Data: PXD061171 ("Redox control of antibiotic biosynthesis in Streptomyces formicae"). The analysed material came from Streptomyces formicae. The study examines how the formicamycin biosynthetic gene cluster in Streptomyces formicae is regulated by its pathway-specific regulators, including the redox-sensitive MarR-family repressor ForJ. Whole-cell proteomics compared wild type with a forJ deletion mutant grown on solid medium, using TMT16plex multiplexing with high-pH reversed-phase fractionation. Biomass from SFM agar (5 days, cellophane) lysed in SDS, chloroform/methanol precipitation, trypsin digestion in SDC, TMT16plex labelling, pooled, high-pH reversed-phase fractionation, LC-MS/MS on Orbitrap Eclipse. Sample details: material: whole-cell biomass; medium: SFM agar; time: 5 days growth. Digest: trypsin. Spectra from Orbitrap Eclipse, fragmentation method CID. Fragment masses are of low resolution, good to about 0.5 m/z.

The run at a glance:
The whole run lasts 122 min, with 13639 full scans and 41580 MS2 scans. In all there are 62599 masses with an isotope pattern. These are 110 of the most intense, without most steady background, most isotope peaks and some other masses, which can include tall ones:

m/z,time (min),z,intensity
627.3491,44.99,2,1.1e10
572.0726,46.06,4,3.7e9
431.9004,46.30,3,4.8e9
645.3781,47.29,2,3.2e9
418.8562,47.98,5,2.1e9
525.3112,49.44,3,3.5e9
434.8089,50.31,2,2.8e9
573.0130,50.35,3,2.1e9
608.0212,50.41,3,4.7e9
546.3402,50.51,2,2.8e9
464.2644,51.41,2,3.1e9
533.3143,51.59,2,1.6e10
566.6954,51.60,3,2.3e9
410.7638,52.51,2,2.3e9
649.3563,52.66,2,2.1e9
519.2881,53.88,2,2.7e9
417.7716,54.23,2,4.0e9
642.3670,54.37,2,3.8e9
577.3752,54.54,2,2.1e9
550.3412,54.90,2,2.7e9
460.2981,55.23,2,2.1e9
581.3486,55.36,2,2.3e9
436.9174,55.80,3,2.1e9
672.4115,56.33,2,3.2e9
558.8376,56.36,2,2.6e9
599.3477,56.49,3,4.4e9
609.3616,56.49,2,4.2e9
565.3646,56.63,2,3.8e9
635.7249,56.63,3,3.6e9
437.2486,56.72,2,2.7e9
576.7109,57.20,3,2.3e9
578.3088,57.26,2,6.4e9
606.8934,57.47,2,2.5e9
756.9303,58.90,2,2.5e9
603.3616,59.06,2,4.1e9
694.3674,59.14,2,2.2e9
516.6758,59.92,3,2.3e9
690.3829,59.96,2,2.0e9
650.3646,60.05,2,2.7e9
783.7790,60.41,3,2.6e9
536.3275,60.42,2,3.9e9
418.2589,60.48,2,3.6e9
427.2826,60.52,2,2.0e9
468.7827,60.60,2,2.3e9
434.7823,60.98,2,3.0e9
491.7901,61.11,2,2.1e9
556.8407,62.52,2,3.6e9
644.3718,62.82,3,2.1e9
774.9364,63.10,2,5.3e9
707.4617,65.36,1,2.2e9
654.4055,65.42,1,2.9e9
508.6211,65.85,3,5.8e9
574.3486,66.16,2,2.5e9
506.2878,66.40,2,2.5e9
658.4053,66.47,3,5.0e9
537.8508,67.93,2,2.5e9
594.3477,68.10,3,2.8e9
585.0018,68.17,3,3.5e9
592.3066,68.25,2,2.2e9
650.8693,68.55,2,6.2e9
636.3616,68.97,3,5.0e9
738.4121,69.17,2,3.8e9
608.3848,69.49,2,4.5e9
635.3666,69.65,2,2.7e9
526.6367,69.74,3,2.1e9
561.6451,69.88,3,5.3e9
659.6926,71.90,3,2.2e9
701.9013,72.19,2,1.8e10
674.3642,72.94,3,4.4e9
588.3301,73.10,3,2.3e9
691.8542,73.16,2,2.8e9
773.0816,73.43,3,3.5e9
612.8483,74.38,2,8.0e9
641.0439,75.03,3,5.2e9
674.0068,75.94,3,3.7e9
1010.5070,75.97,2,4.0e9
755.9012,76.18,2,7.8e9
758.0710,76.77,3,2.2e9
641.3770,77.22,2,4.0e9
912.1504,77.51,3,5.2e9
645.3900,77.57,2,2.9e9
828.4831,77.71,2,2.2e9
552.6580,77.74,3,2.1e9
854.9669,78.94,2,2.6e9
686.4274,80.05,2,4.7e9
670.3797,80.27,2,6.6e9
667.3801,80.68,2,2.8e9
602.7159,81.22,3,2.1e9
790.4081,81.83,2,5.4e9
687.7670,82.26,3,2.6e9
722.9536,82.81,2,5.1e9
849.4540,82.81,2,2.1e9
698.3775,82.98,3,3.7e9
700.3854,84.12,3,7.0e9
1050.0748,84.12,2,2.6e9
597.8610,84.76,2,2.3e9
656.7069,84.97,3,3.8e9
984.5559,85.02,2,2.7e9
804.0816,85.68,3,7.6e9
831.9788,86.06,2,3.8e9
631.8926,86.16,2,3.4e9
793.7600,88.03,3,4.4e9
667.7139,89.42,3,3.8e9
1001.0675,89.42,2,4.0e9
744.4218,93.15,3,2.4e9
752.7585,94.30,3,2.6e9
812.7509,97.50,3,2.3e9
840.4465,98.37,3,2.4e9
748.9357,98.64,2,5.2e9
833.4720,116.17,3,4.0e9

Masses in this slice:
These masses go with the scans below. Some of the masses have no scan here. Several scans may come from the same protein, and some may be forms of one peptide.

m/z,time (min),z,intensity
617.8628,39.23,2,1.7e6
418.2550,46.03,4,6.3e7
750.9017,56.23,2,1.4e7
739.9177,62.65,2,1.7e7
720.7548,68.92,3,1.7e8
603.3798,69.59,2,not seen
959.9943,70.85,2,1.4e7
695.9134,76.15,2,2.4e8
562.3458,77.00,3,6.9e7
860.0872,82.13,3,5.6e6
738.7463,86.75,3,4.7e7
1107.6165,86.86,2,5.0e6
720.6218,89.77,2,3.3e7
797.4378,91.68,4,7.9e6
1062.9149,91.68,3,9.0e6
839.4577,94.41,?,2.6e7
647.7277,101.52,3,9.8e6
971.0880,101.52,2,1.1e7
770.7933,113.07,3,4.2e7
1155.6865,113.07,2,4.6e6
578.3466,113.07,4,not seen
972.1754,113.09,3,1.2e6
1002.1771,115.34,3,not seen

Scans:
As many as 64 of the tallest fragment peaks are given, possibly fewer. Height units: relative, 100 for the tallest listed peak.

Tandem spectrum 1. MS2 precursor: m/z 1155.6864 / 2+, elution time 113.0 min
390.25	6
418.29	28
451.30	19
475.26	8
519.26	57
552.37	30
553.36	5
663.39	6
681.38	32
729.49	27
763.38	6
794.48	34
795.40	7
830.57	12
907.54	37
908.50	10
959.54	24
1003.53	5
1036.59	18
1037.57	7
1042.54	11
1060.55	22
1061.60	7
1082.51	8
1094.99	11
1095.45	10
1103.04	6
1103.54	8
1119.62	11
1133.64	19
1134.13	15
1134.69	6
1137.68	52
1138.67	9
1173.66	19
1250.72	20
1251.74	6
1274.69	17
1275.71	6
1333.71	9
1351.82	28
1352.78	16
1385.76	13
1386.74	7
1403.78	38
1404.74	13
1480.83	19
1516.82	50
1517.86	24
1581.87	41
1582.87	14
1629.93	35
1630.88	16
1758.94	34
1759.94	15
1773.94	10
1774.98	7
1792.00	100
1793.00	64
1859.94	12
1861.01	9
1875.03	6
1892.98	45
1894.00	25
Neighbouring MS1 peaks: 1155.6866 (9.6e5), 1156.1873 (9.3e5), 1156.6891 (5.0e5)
Identified fragments: 390.25 -> a1; 418.29 -> b1; 451.30 -> y1; 519.26 -> b2; 552.37 -> y2; 553.36 -> y2 13C; 663.39 -> y3-H2O; 681.38 -> y3; 729.49 -> b4; 794.48 -> y4; 795.40 -> y4 13C; 830.57 -> b5; 907.54 -> y5; 908.50 -> y5 13C; 959.54 -> b6; 1036.59 -> y6; 1037.57 -> y6 13C; 1042.54 -> b7-H2O; 1060.55 -> b7; 1061.60 -> b7 13C; 1119.62 -> y7-H2O; 1137.68 -> y7; 1138.67 -> y7 13C; 1173.66 -> b8; 1250.72 -> y8; 1251.74 -> y8 13C; 1274.69 -> b9; 1275.71 -> b9 13C; 1333.71 -> y9-H2O; 1351.82 -> y9; 1352.78 -> y9 13C; 1385.76 -> b10-H2O; 1386.74 -> b10-H2O 13C; 1403.78 -> b10; 1404.74 -> b10 13C; 1480.83 -> y10; 1516.82 -> b11; 1517.86 -> b11 13C; 1581.87 -> y11; 1582.87 -> y11 13C; 1629.93 -> b12; 1630.88 -> b12 13C; 1758.94 -> b13; 1759.94 -> b13 13C; 1773.94 -> y13-H2O; 1792.00 -> y13; 1793.00 -> y13 13C; 1859.94 -> b14; 1861.01 -> b14 13C; 1875.03 -> y14-H2O; 1892.98 -> y14; 1894.00 -> y14 13C
Best hit: [TMTpro]-LTPITETLTELLETK[TMTpro]
Conf.: secure
Next best: n/a
From: Putative ATP-dependent helicase (KY5_0529, A0A291Q215)

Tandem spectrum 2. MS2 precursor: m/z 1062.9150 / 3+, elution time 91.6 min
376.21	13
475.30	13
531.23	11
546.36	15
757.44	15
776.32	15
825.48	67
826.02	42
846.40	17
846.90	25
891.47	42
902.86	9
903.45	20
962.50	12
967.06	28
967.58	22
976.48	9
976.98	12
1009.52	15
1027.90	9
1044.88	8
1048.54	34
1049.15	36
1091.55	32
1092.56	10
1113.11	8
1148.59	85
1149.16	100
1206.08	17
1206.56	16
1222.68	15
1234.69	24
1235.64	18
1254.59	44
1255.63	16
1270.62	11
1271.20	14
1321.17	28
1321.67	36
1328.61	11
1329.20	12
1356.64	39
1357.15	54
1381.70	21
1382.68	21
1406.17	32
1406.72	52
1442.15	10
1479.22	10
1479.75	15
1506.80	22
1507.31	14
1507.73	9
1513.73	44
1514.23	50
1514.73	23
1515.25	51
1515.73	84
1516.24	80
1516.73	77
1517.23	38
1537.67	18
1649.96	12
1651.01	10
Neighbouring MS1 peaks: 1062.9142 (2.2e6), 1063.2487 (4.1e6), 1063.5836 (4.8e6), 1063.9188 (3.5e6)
Identified fragments: 376.21 -> b1; 475.30 -> b2; 531.23 -> y5; 546.36 -> b3; 757.44 -> y7; 776.32 -> b5 or y15 2+; 825.48 -> y16 2+; 891.47 -> b6; 962.50 -> b7; 967.06 -> y19 2+; 1048.54 -> y20 2+; 1091.55 -> b8; 1092.56 -> b8 13C; 1113.11 -> y21 2+; 1148.59 -> y22 2+; 1206.08 -> y23 2+; 1222.68 -> y12-NH3; 1254.59 -> b9; 1255.63 -> b9 13C; 1270.62 -> y24 2+; 1321.67 -> y25 2+; 1329.20 -> b23 2+; 1357.15 -> y26 2+; 1406.72 -> y27 2+; 1506.80 -> b27 2+; 1537.67 -> b12; 1649.96 -> y16; 1651.01 -> y16 13C
Best hit: [TMTpro]-AVATEDAEYPADVVVLGIGVRPETALAR
Conf.: probable
Next best: n/a
From: Pyridine nucleotide-disulfide oxidoreductase (KY5_6203c, A0A291QHN6)

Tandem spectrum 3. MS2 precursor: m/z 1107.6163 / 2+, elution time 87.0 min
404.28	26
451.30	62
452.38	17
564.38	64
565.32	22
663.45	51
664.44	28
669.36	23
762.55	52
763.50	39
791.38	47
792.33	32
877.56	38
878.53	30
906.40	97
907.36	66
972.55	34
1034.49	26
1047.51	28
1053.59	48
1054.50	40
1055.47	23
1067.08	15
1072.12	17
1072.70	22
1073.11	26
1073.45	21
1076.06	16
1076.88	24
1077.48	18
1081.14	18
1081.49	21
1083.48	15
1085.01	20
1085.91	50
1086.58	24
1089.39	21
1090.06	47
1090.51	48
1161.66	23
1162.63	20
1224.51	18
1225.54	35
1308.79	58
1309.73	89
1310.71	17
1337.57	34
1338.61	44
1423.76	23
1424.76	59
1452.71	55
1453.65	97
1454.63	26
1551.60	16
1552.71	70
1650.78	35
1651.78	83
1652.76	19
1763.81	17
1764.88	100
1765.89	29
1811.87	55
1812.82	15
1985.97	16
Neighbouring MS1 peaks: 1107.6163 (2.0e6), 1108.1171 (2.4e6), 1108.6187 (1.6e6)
Identified fragments: 404.28 -> b1; 451.30 -> y1; 452.38 -> y1 13C; 564.38 -> y2; 565.32 -> y2 13C; 663.45 -> y3; 664.44 -> y3 13C; 762.55 -> y4; 791.38 -> b5; 877.56 -> y5; 906.40 -> b6; 907.36 -> b6 13C; 1053.59 -> b7; 1054.50 -> b7 13C; 1086.58 -> y7-H2O; 1161.66 -> y8; 1162.63 -> y8 13C; 1224.51 -> b9; 1308.79 -> y9; 1337.57 -> b10; 1423.76 -> y10; 1452.71 -> b11; 1650.78 -> b13; 1763.81 -> b14
Best hit: [TMTpro]-VGSQDDFGNIDVVLK[TMTpro]
Conf.: secure
Next best: n/a
From: exo-alpha-sialidase (KY5_2262c, A0A291Q664)

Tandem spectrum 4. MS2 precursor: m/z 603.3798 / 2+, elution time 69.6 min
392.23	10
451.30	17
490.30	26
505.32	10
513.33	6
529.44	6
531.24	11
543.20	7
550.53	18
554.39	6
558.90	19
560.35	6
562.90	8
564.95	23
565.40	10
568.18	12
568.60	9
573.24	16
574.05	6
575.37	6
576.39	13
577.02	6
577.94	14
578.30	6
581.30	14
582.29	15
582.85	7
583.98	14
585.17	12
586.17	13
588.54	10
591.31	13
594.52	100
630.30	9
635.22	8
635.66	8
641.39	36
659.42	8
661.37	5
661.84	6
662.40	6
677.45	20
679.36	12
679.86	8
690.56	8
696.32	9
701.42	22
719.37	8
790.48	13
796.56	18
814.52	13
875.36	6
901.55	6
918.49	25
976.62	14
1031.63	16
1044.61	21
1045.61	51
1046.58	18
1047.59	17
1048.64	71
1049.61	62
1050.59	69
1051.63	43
Identified fragments: 392.23 -> b1; 505.32 -> b2; 529.44 -> y4; 576.39 -> b3; 594.52 -> parent-H2O 2+; 630.30 -> y5; 659.42 -> b4-H2O; 677.45 -> b4; 701.42 -> y6; 790.48 -> b5; 814.52 -> y7; 901.55 -> b6-NH3; 918.49 -> b6; 1031.63 -> b7
Best hit: [TMTpro]-SLATLQLR
Conf.: secure
Next best: n/a
From: Cystathionine gamma-lyase (J4032_36380, A0ABY3WY39)

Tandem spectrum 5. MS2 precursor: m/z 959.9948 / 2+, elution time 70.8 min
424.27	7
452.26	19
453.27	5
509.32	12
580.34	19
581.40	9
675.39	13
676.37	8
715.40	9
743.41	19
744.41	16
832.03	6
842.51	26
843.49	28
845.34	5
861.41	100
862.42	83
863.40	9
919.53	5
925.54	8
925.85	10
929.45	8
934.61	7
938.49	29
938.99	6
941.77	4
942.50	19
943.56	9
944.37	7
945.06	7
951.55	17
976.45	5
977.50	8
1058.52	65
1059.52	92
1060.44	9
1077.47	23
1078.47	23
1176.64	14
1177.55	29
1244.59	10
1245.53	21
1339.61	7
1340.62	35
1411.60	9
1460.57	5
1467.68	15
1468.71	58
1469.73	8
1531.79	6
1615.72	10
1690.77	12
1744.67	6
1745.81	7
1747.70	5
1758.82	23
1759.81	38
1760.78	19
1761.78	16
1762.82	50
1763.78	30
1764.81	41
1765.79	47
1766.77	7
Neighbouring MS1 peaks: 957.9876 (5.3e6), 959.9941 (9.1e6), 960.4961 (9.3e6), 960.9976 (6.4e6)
Identified fragments: 424.27 -> a1; 452.26 -> b1; 453.27 -> b1 13C; 509.32 -> b2; 580.34 -> b3; 581.40 -> b3 13C; 675.39 -> y6; 715.40 -> a4; 743.41 -> b4; 842.51 -> b5; 843.49 -> y8-H2O; 861.41 -> y8; 925.54 -> b6-H2O; 976.45 -> y9; 1058.52 -> b7; 1059.52 -> y10-H2O; 1077.47 -> y10; 1176.64 -> y11; 1244.59 -> b9; 1339.61 -> y12; 1467.68 -> y14
Best hit: [TMTpro]-FGAYVTDGETNATLR
Conf.: secure
Next best: n/a
From: DNA topoisomerase 1 (topA, A0A291QD26)

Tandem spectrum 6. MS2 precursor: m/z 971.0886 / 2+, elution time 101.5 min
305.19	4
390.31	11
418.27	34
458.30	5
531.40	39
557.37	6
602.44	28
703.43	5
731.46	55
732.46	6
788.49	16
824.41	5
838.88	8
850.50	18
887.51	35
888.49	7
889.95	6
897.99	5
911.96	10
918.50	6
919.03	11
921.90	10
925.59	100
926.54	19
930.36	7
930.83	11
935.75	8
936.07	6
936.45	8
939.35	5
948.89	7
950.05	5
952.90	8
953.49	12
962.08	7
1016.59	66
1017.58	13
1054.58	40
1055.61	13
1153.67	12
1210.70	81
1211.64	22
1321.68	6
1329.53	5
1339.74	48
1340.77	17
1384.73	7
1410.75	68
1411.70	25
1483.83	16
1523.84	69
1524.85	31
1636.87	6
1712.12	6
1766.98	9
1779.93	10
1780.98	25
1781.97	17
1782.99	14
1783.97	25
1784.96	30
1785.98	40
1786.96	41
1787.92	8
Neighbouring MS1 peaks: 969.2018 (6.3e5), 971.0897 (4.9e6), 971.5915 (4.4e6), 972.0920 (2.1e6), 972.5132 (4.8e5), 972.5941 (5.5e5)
Identified fragments: 390.31 -> a1; 418.27 -> b1; 458.30 -> y4; 531.40 -> b2; 557.37 -> y5; 602.44 -> b3; 703.43 -> a4; 731.46 -> b4; 732.46 -> b4 13C; 788.49 -> b5; 887.51 -> b6; 888.49 -> b6 13C; 925.59 -> y9; 926.54 -> y9 13C; 962.08 -> parent-H2O 2+; 1016.59 -> b7; 1017.58 -> b7 13C; 1054.58 -> y10; 1055.61 -> y10 13C; 1153.67 -> y11; 1210.70 -> y12; 1211.64 -> y12 13C; 1321.68 -> y13-H2O; 1339.74 -> y13; 1340.77 -> y13 13C; 1384.73 -> b11; 1410.75 -> y14; 1411.70 -> y14 13C; 1483.83 -> b12; 1523.84 -> y15; 1524.85 -> y15 13C; 1766.98 -> b15
Best hit: [TMTpro]-LLAEGVEPTGLVGLLR
Conf.: secure
Next best: n/a
From: NrtR-regulated ADP-ribosyl-glycohydrolase DraG (KY5_1666c, A0A291Q5G8)

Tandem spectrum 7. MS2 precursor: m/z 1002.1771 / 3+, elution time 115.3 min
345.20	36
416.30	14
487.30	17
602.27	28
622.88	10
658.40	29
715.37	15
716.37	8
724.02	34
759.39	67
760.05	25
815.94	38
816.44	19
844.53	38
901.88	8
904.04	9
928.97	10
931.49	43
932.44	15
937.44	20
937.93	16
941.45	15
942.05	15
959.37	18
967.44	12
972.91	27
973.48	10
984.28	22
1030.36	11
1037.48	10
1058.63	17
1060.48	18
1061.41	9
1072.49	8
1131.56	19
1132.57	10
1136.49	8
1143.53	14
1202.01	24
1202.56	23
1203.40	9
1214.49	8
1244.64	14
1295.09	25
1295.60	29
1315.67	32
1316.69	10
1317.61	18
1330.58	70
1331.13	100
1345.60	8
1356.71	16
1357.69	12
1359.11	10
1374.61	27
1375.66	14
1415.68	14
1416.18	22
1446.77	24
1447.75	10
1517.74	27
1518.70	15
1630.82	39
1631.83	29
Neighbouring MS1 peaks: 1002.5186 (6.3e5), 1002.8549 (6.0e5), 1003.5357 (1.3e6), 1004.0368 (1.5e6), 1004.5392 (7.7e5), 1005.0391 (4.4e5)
Identified fragments: 715.37 -> b4-H2O; 716.37 -> b4-H2O 13C; 759.39 -> b12 2+; 937.44 -> b16 2+; 972.91 -> y19 2+ or b17 2+; 1037.48 -> b18 2+; 1060.48 -> y9 or b7; 1131.56 -> y10; 1132.57 -> y10 13C; 1136.49 -> y22 2+; 1416.18 -> b25 2+; 1517.74 -> b12; 1518.70 -> b12 13C
Best hit: [TMTpro]-AGHYDLVVETAGAPSTAQDAC[Carbamidomethyl]ALARR
Conf.: uncertain
Next best: n/a
From: 2-deoxy-scyllo-inosamine dehydrogenase (J4032_16320, A0ABY3X1A6), if the peptide is right

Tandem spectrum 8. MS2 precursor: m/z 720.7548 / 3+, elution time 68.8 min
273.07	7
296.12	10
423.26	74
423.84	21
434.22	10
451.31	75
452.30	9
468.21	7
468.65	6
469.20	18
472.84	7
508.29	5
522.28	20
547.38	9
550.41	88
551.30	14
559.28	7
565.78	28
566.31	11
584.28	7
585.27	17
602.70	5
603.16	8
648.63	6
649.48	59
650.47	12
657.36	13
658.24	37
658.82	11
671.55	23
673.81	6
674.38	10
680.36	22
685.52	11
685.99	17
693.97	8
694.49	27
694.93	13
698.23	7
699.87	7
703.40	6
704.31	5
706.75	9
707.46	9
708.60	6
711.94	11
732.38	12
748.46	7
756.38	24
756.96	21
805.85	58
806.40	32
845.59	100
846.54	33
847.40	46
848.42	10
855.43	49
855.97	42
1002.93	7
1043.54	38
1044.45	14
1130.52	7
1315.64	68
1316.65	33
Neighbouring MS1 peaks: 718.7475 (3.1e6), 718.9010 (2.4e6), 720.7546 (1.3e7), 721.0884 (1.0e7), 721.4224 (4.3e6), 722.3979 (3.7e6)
Identified fragments: 423.26 -> y5 2+; 434.22 -> b1; 451.31 -> y1; 452.30 -> y1 13C; 472.84 -> b6 2+; 522.28 -> b7 2+; 547.38 -> b2; 550.41 -> y2; 551.30 -> y2 13C; 559.28 -> y8 2+; 565.78 -> b8 2+; 585.27 -> b9-H2O 2+; 648.63 -> y10-H2O 2+; 649.48 -> y3; 650.47 -> y3 13C; 657.36 -> y10 2+; 658.24 -> b10 2+; 732.38 -> b4; 748.46 -> y4; 756.38 -> b12 2+; 805.85 -> b13 2+; 845.59 -> y5; 846.54 -> y5 13C; 847.40 -> b5; 848.42 -> b5 13C; 855.43 -> b14 2+; 1043.54 -> b7; 1044.45 -> b7 13C; 1130.52 -> b8; 1315.64 -> b10; 1316.65 -> b10 13C
Best hit: [TMTpro]-ELGQDPVSGQPVVVK[TMTpro]
Conf.: secure
Next best: n/a
From: DNA topoisomerase 1 (topA, A0A291QD26)

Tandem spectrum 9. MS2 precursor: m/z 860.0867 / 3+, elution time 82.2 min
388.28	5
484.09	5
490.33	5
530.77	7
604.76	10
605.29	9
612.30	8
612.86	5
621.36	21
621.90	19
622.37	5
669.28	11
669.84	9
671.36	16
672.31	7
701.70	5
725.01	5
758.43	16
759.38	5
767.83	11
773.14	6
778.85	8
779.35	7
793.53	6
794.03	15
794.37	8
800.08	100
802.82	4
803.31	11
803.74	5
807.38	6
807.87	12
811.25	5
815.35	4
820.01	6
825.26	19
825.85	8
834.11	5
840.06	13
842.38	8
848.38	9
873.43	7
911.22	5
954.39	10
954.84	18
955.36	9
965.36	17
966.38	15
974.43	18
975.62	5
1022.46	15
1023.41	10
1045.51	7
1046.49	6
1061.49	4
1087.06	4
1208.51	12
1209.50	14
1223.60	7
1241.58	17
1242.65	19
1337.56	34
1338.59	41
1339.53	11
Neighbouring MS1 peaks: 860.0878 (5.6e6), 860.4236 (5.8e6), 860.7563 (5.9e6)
Identified fragments: 604.76 -> b8 2+; 612.30 -> y9-H2O 2+; 621.36 -> y9 2+; 669.28 -> b9 2+; 671.36 -> y3; 672.31 -> y3 13C; 758.43 -> y4; 759.38 -> y4 13C; 767.83 -> b11 2+; 778.85 -> y11 2+; 779.35 -> b5; 794.03 -> b12-H2O 2+; 803.31 -> b12 2+; 807.87 -> y12 2+; 873.43 -> y5; 954.84 -> b15 2+; 965.36 -> b6; 974.43 -> y6; 975.62 -> y6 13C; 1022.46 -> b7; 1023.41 -> b7 13C; 1045.51 -> y7; 1046.49 -> y7 13C; 1208.51 -> b8; 1223.60 -> y9-H2O; 1241.58 -> y9; 1337.56 -> b9
Best hit: [TMTpro]-AC[Carbamidomethyl]ADGWGWEPVATDSGK[TMTpro]Y
Conf.: secure
Next best: n/a
From: Serine phosphatase RsbU, regulator of sigma subunit (KY5_4162, A0A291QBK4)

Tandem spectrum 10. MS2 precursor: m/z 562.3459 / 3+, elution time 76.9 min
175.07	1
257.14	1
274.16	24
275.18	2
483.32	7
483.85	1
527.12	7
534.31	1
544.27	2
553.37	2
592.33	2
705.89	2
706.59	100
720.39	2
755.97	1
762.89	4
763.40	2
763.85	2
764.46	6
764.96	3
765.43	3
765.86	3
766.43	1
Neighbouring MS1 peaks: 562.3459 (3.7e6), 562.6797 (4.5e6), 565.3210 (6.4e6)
Identified fragments: 274.16 -> y2; 483.32 -> b3 2+; 706.59 -> b7 2+; 720.39 -> y6
Best hit: [TMTpro]-LK[TMTpro]DFALDVR
Conf.: probable
Next best: n/a
From: Secreted protein (KY5_1284c, A0A291Q3X2)

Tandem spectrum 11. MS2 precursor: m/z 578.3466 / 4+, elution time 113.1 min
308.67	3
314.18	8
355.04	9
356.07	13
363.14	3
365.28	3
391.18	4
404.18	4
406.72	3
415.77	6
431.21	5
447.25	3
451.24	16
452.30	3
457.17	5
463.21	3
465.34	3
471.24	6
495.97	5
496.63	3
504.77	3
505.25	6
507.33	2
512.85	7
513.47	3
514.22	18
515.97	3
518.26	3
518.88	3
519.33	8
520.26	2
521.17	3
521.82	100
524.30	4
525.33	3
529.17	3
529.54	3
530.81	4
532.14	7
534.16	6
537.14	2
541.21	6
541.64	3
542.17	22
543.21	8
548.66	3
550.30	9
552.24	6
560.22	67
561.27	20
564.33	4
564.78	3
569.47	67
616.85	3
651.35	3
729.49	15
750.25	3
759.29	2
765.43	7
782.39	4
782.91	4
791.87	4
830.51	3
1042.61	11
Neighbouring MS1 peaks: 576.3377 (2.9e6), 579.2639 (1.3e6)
The same neutral mass as scan 1, in a different charge state and at about the same time. Recurring here: scan 1's b2, b4, b5, y1 and y2.
Identified fragments: 451.24 -> y1; 452.30 -> y1 13C; 519.33 -> b2; 520.26 -> b2 13C; 521.82 -> b7-H2O 2+; 552.24 -> y2; 560.22 -> y7-H2O 2+; 569.47 -> y7 2+; 729.49 -> b4; 830.51 -> b5; 1042.61 -> b7-H2O
Best hit: [TMTpro]-LTPITETLTELLETK[TMTpro]
Conf.: secure
Next best: n/a
From: Putative ATP-dependent helicase (KY5_0529, A0A291Q215)

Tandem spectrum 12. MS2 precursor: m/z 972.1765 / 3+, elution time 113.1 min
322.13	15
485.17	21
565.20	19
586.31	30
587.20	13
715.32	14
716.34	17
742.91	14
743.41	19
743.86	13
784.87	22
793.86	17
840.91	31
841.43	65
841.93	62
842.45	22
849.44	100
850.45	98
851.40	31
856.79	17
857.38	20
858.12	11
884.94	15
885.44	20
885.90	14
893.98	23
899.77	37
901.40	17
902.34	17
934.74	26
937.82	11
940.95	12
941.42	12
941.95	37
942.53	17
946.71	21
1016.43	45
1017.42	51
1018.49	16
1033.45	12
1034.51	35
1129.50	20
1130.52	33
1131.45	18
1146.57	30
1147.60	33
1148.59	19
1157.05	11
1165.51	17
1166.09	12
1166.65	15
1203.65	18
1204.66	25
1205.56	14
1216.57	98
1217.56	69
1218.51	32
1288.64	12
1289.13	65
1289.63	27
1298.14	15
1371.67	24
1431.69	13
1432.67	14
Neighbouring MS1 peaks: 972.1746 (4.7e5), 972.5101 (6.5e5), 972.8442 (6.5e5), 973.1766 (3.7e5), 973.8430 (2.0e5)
Identified fragments: 322.13 -> y2; 485.17 -> y3; 586.31 -> y4; 587.20 -> y4 13C; 715.32 -> y5; 840.91 -> b15-H2O 2+; 849.44 -> b6; 856.79 -> y14 2+; 885.44 -> y15 2+; 893.98 -> b16 2+; 901.40 -> y6; 941.95 -> y16 2+; 1016.43 -> y7; 1033.45 -> b8 or y18 2+; 1129.50 -> y8; 1146.57 -> b9; 1203.65 -> b10; 1216.57 -> y9; 1217.56 -> y9 13C
Best hit: [TMTpro]-ATVDSAPSLGPLATLSLDWETYFR
Conf.: secure
Next best: n/a
From: Mycothiol-dependent maleylpyruvate isomerase metal-binding domain-containing protein (KY5_4139c, A0A291QCD9)

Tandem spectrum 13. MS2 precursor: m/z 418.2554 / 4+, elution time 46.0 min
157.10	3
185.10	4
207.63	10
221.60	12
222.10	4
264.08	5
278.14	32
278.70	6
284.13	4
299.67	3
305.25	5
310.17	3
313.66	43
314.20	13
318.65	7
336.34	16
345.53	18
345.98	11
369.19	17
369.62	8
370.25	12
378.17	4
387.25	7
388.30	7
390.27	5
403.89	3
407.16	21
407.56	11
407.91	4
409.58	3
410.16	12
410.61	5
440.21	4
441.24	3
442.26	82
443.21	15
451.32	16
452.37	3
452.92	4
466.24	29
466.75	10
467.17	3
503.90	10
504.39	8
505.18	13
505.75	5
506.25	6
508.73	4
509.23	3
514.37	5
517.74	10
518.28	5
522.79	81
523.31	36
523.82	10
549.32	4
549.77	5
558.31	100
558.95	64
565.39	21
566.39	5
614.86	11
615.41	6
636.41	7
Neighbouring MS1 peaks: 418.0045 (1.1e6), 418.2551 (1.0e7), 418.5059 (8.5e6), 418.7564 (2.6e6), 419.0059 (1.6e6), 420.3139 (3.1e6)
Identified fragments: 221.60 -> b1 2+; 278.14 -> b2 2+; 313.66 -> b3 2+; 407.56 -> b9 3+; 442.26 -> b1; 443.21 -> b1 13C; 451.32 -> y1; 452.37 -> y1 13C; 466.24 -> y6 2+; 517.74 -> b7 2+; 522.79 -> y7 2+; 558.31 -> y8 2+; 565.39 -> y2; 566.39 -> y2 13C; 614.86 -> y9 2+; 636.41 -> y3
Best hit: [TMTpro]-HIALGTHANK[TMTpro]
Conf.: secure
Next best: n/a
From: Pyridine nucleotide-disulfide oxidoreductase (KY5_6203c, A0A291QHN6)

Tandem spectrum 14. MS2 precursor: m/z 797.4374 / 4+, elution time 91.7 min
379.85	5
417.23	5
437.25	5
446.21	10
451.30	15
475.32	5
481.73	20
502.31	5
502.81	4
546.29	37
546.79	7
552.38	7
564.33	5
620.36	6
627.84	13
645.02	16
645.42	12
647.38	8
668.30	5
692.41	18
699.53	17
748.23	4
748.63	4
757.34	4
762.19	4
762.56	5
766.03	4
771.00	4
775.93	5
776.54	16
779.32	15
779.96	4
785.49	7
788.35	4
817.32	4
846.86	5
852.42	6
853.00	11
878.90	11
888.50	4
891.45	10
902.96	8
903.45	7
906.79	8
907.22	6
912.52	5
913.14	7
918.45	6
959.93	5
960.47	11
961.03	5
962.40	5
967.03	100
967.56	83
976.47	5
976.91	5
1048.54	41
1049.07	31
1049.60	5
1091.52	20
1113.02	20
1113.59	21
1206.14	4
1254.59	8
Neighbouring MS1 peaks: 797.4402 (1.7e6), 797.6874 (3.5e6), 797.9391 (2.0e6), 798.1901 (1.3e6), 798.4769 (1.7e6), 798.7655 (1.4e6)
The same neutral mass as scan 2, at another charge and at about the same time. Shared peaks include scan 2's b7, b8, b9, y7, y19 2+, y20 2+, y21 2+ and y23 2+.
Identified fragments: 446.21 -> b6 2+; 475.32 -> b2; 481.73 -> b7 2+; 546.29 -> b3; 620.36 -> y12 2+; 627.84 -> b9 2+; 645.02 -> y19 3+; 647.38 -> b4; 699.53 -> y20 3+; 757.34 -> y7; 775.93 -> y15 2+; 891.45 -> b6; 962.40 -> b7; 967.03 -> y19 2+; 1048.54 -> y20 2+; 1091.52 -> b8; 1113.59 -> y21 2+; 1206.14 -> y23 2+; 1254.59 -> b9
Best hit: [TMTpro]-AVATEDAEYPADVVVLGIGVRPETALAR
Conf.: secure
Next best: n/a
From: Pyridine nucleotide-disulfide oxidoreductase (KY5_6203c, A0A291QHN6)

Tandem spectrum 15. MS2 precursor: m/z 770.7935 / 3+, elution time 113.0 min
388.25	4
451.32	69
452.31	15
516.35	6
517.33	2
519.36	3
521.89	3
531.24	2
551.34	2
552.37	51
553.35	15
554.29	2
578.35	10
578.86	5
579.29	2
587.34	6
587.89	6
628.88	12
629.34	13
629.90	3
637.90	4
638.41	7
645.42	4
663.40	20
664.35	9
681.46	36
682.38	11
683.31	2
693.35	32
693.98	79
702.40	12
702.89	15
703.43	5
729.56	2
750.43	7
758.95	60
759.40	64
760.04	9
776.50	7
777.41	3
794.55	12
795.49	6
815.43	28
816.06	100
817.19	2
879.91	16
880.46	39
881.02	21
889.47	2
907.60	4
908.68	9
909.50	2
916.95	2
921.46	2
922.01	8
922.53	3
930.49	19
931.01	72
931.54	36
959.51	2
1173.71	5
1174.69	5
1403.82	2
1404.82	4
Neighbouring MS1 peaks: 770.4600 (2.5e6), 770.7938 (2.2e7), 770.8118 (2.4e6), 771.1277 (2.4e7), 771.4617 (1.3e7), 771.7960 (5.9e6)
Same neutral mass as scan 1, at another charge and at about the same time. Recurring here: scan 1's b6, b8, b10, y1, y2, y3, y4 and y5.
Identified fragments: 451.32 -> y1; 452.31 -> y1 13C; 519.36 -> b2; 521.89 -> b7-H2O 2+; 552.37 -> y2; 553.35 -> y2 13C; 578.35 -> b8-H2O 2+; 587.34 -> b8 2+; 628.88 -> b9-H2O 2+; 637.90 -> b9 2+; 663.40 -> y3-H2O; 664.35 -> y3-H2O 13C; 681.46 -> y3; 682.38 -> y3 13C; 693.35 -> b10-H2O 2+; 702.89 -> b10 2+; 729.56 -> b4; 759.40 -> b11 2+; 776.50 -> y4-H2O; 794.55 -> y4; 795.49 -> y4 13C; 815.43 -> b12 2+; 880.46 -> b13 2+; 907.60 -> y5; 931.01 -> b14 2+; 959.51 -> b6; 1173.71 -> b8; 1403.82 -> b10
Best hit: [TMTpro]-LTPITETLTELLETK[TMTpro]
Conf.: secure
Next best: n/a
From: Putative ATP-dependent helicase (KY5_0529, A0A291Q215)

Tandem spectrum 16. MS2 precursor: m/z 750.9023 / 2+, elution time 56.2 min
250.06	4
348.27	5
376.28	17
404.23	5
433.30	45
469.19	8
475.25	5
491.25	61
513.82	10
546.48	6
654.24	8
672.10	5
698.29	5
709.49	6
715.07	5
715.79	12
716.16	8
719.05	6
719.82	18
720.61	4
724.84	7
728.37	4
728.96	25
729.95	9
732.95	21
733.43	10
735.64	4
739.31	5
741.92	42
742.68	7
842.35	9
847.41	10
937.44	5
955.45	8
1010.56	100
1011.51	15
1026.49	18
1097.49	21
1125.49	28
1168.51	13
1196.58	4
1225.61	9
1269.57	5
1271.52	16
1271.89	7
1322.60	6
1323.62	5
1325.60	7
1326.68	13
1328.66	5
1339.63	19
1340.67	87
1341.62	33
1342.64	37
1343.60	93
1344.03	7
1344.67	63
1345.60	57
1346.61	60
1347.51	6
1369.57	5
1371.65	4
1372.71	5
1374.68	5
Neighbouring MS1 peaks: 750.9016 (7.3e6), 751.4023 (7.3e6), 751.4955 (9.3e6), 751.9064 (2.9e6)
Identified fragments: 348.27 -> a1; 376.28 -> b1; 404.23 -> y4; 475.25 -> y5; 491.25 -> b2; 654.24 -> b3; 728.37 -> y8-H2O; 741.92 -> parent-H2O 2+; 842.35 -> b5; 847.41 -> y9; 937.44 -> b6-H2O; 955.45 -> b6; 1010.56 -> y10; 1011.51 -> y10 13C; 1026.49 -> b7; 1097.49 -> b8; 1125.49 -> y11; 1168.51 -> b9; 1225.61 -> b10; 1326.68 -> b11
Best hit: [TMTpro]-ADYTSLAAAGTR
Conf.: secure
Next best: n/a
From: DUF8017 domain-containing protein (KY5_1022, A0A291Q2Q1)

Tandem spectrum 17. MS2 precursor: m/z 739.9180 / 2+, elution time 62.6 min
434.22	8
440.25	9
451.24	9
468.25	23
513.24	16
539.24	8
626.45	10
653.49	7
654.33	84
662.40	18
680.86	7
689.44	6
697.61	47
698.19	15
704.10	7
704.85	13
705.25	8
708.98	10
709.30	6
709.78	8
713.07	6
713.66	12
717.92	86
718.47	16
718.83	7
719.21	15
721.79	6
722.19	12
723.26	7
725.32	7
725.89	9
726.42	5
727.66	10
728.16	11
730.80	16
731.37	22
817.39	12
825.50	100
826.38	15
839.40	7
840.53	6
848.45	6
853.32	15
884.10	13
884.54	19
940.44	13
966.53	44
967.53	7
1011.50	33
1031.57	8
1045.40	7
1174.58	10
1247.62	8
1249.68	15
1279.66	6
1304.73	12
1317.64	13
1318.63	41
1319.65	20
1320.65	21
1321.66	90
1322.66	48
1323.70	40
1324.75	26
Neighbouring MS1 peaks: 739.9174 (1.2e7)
Identified fragments: 440.25 -> a1; 468.25 -> b1; 513.24 -> y5; 539.24 -> b2; 626.45 -> y6; 654.33 -> b3; 725.32 -> b4; 730.80 -> parent-H2O 2+; 825.50 -> y8; 826.38 -> y8 13C; 853.32 -> b5; 940.44 -> y9; 966.53 -> b6; 967.53 -> b6 13C; 1011.50 -> y10; 1045.40 -> b7-H2O; 1304.73 -> b10
Best hit: [TMTpro]-YADAQLPAVAR
Conf.: secure
Next best: n/a
From: Probable DNA 3'-5' helicase RecG (KY5_5747, A0A291QH50)

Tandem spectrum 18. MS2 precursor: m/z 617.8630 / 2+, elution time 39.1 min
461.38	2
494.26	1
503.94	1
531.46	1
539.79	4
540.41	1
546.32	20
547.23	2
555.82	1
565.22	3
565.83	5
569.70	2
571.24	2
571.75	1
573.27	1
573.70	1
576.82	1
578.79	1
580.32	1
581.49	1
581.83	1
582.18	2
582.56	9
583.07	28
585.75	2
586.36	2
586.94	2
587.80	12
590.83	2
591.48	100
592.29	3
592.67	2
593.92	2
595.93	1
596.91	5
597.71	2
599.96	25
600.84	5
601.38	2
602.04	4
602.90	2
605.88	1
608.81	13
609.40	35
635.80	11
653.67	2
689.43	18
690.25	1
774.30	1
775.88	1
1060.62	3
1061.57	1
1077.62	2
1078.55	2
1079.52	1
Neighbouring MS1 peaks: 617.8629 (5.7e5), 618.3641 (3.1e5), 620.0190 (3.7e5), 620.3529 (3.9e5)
Identified fragments: 546.32 -> y5 or a2; 608.81 -> parent-H2O 2+; 689.43 -> b3; 690.25 -> b3 13C; 1060.62 -> b7; 1061.57 -> b7 13C
Best hit: [TMTpro]-RIDVANSR
Conf.: favoured
Next best: n/a
From: Pyridine nucleotide-disulfide oxidoreductase (KY5_6203c, A0A291QHN6), if the peptide is right

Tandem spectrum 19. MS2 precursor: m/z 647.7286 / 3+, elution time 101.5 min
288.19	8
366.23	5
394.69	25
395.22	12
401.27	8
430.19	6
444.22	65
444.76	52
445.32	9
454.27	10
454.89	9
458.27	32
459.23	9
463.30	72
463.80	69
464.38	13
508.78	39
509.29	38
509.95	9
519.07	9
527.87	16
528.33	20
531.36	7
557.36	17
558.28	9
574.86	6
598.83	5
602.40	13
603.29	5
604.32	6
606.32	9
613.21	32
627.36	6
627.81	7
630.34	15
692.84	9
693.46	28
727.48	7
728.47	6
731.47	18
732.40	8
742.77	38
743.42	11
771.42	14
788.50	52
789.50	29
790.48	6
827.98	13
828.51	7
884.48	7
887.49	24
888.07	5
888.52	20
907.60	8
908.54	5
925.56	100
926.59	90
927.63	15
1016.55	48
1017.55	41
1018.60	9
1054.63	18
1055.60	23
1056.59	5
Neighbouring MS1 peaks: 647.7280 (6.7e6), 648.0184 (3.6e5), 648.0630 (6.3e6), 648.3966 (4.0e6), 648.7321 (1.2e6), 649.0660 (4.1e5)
Same neutral mass as scan 6, in a different charge state and at about the same time. The peaks in common include that scan's b4, b5, b6, b7, y4, y5, y9 and y10.
Identified fragments: 288.19 -> y2; 366.23 -> b4 2+; 401.27 -> y3; 454.27 -> y9-H2O 2+; 458.27 -> y4; 459.23 -> y4 13C; 463.30 -> y9 2+; 527.87 -> y10 2+; 531.36 -> b2; 557.36 -> y5; 598.83 -> b9-H2O 2+; 602.40 -> b3; 603.29 -> b3 13C; 606.32 -> y12 2+; 627.36 -> b10-H2O 2+; 692.84 -> b11 2+; 727.48 -> y7; 731.47 -> b4; 732.40 -> b4 13C; 742.77 -> b12 2+; 771.42 -> b13 2+ or b5-NH3; 788.50 -> b5; 789.50 -> b5 13C; 827.98 -> b14 2+; 828.51 -> y8; 884.48 -> b15 2+; 887.49 -> b6; 907.60 -> y9-H2O; 925.56 -> y9; 1016.55 -> b7; 1054.63 -> y10
Best hit: [TMTpro]-LLAEGVEPTGLVGLLR
Conf.: secure
Next best: n/a
From: NrtR-regulated ADP-ribosyl-glycohydrolase DraG (KY5_1666c, A0A291Q5G8)

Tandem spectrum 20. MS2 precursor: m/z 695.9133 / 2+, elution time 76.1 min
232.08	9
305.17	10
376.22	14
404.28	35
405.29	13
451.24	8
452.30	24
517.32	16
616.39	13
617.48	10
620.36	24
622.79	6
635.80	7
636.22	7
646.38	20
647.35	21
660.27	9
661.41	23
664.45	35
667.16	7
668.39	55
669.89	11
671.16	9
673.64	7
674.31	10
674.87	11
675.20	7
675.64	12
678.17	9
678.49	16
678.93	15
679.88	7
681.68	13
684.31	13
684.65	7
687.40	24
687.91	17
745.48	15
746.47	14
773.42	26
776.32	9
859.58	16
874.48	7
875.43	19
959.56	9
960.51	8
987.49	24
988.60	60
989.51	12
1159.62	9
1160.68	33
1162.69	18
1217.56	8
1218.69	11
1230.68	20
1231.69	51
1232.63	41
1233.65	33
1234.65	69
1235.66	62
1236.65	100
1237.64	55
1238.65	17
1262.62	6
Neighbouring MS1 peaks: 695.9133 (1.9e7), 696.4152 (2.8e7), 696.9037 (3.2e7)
Identified fragments: 232.08 -> y2; 376.22 -> a1; 404.28 -> b1; 405.29 -> b1 13C; 517.32 -> b2; 616.39 -> b3; 646.38 -> y6; 745.48 -> b4; 874.48 -> y8; 959.56 -> b6; 987.49 -> y9; 1159.62 -> b8
Best hit: [TMTpro]-VIVELTAEGR
Conf.: probable
Next best: n/a
From: Transcriptional regulator, MarR family (KY5_3848c, A0A291QBI0)

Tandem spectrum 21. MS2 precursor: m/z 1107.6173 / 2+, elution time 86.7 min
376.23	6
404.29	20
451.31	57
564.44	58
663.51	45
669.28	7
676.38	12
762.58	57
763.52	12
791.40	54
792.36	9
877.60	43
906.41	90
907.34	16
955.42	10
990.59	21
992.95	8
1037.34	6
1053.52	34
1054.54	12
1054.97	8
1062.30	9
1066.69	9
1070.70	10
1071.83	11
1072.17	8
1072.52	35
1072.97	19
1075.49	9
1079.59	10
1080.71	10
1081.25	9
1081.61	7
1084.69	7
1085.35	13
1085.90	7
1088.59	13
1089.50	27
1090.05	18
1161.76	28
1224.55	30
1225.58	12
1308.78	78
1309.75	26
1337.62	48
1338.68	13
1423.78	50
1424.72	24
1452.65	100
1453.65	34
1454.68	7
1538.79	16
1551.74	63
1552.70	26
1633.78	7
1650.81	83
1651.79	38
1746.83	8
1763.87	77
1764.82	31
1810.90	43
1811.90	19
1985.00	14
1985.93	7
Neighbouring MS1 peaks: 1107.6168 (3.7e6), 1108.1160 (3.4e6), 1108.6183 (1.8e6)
Same precursor as scan 3 and at about the same time. Shared peaks include scan 3's y1, y2, y3, y4, y5, y8, y9 and y10.
Identified fragments: 376.23 -> a1; 404.29 -> b1; 451.31 -> y1; 564.44 -> y2; 663.51 -> y3; 676.38 -> b4; 762.58 -> y4; 763.52 -> y4 13C; 791.40 -> b5; 792.36 -> b5 13C; 877.60 -> y5; 906.41 -> b6; 907.34 -> b6 13C; 990.59 -> y6; 1053.52 -> b7; 1054.54 -> b7 13C; 1161.76 -> y8; 1224.55 -> b9; 1225.58 -> b9 13C; 1308.78 -> y9; 1309.75 -> y9 13C; 1337.62 -> b10; 1338.68 -> b10 13C; 1423.78 -> y10; 1424.72 -> y10 13C; 1452.65 -> b11; 1453.65 -> b11 13C; 1538.79 -> y11; 1551.74 -> b12; 1552.70 -> b12 13C; 1633.78 -> b13-NH3; 1650.81 -> b13; 1651.79 -> b13 13C; 1746.83 -> b14-NH3; 1763.87 -> b14; 1764.82 -> b14 13C; 1810.90 -> y14; 1811.90 -> y14 13C
Best hit: [TMTpro]-VGSQDDFGNIDVVLK[TMTpro]
Conf.: secure
Next best: n/a
From: exo-alpha-sialidase (KY5_2262c, A0A291Q664)

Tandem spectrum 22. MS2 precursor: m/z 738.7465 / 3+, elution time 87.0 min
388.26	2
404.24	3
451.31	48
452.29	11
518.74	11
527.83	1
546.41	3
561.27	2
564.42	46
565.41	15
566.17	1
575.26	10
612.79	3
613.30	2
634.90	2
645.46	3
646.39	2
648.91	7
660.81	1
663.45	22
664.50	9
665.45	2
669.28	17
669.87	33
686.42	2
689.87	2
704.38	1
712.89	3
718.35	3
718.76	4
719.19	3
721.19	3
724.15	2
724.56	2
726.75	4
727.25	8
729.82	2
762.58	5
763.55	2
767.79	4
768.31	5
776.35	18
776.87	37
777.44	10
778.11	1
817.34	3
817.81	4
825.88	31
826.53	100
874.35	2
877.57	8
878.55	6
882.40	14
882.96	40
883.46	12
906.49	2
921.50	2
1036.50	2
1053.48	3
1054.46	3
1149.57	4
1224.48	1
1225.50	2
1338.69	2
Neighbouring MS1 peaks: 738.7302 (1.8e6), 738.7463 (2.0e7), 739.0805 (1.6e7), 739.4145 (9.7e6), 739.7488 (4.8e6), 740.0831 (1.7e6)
Same neutral mass as scan 3, at another charge and at about the same time. The peaks in common include that scan's b1, b6, b7, y1, y2, y3 and y4.
Identified fragments: 404.24 -> b1; 451.31 -> y1; 452.29 -> y1 13C; 518.74 -> b7-H2O 2+ or b7-NH3 2+; 546.41 -> y2-H2O; 564.42 -> y2; 565.41 -> y2 13C; 612.79 -> b9 2+; 645.46 -> y3-H2O; 646.39 -> y3-H2O 13C; 663.45 -> y3; 664.50 -> y3 13C; 669.28 -> b10 2+; 712.89 -> y10 2+; 762.58 -> y4; 763.55 -> y4 13C; 776.87 -> b12 2+; 825.88 -> b13 2+; 882.40 -> b14 2+; 906.49 -> b6; 1053.48 -> b7
Best hit: [TMTpro]-VGSQDDFGNIDVVLK[TMTpro]
Conf.: secure
Next best: n/a
From: exo-alpha-sialidase (KY5_2262c, A0A291Q664)

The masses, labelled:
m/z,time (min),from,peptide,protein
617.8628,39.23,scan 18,[TMTpro]-RIDVANSR (uncertain),"Pyridine nucleotide-disulfide oxidoreductase (A0A291QHN6), if the peptide is right"
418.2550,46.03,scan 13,[TMTpro]-HIALGTHANK[TMTpro],Pyridine nucleotide-disulfide oxidoreductase (A0A291QHN6)
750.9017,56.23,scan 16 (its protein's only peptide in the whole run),[TMTpro]-ADYTSLAAAGTR,DUF8017 domain-containing protein (A0A291Q2Q1) (rests on one peptide)
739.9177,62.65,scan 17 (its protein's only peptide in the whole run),[TMTpro]-YADAQLPAVAR,Probable DNA 3'-5' helicase RecG (A0A291QH50) (rests on one peptide)
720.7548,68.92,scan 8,[TMTpro]-ELGQDPVSGQPVVVK[TMTpro],topA
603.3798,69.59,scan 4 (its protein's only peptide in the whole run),[TMTpro]-SLATLQLR,Cystathionine gamma-lyase (A0ABY3WY39) (rests on one peptide)
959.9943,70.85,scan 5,[TMTpro]-FGAYVTDGETNATLR,topA
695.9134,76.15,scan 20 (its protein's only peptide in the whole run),[TMTpro]-VIVELTAEGR,"Transcriptional regulator, MarR family (A0A291QBI0) (rests on one peptide)"
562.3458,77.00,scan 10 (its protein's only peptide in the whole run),[TMTpro]-LK[TMTpro]DFALDVR,Secreted protein (A0A291Q3X2) (rests on one peptide)
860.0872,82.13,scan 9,[TMTpro]-AC[Carbamidomethyl]ADGWGWEPVATDSGK[TMTpro]Y,"Serine phosphatase RsbU, regulator of sigma subunit (A0A291QBK4)"
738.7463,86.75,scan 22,[TMTpro]-VGSQDDFGNIDVVLK[TMTpro],exo-alpha-sialidase (A0A291Q664)
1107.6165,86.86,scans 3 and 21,[TMTpro]-VGSQDDFGNIDVVLK[TMTpro],exo-alpha-sialidase (A0A291Q664)
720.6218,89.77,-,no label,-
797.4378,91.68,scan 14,[TMTpro]-AVATEDAEYPADVVVLGIGVRPETALAR,Pyridine nucleotide-disulfide oxidoreductase (A0A291QHN6)
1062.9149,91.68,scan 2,[TMTpro]-AVATEDAEYPADVVVLGIGVRPETALAR,Pyridine nucleotide-disulfide oxidoreductase (A0A291QHN6)
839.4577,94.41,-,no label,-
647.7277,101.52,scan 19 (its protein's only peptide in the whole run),[TMTpro]-LLAEGVEPTGLVGLLR,NrtR-regulated ADP-ribosyl-glycohydrolase DraG (A0A291Q5G8) (rests on one peptide)
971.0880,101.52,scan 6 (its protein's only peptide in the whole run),[TMTpro]-LLAEGVEPTGLVGLLR,NrtR-regulated ADP-ribosyl-glycohydrolase DraG (A0A291Q5G8) (rests on one peptide)
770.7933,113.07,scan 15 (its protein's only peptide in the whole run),[TMTpro]-LTPITETLTELLETK[TMTpro],Putative ATP-dependent helicase (A0A291Q215) (rests on one peptide)
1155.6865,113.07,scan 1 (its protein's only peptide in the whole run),[TMTpro]-LTPITETLTELLETK[TMTpro],Putative ATP-dependent helicase (A0A291Q215) (rests on one peptide)
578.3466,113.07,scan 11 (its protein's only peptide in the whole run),[TMTpro]-LTPITETLTELLETK[TMTpro],Putative ATP-dependent helicase (A0A291Q215) (rests on one peptide)
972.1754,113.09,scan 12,[TMTpro]-ATVDSAPSLGPLATLSLDWETYFR,Mycothiol-dependent maleylpyruvate isomerase metal-binding domain-containing protein (A0A291QCD9)
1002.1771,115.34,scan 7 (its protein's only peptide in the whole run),[TMTpro]-AGHYDLVVETAGAPSTAQDAC[Carbamidomethyl]ALARR (uncertain),"2-deoxy-scyllo-inosamine dehydrogenase (A0ABY3X1A6), if the peptide is right (rests on one peptide)"

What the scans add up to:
- Scans 2, 13 and 14: 2 peptides of Pyridine nucleotide-disulfide oxidoreductase (KY5_6203c, A0A291QHN6). These scans cover residues 225-252 and 297-306 of its 451 residues. Scan 18 may belong here too.
- Scans 5 and 8: 2 peptides of DNA topoisomerase 1 (topA, A0A291QD26). These scans cover residues 827-841 and 845-859 of its 947 residues.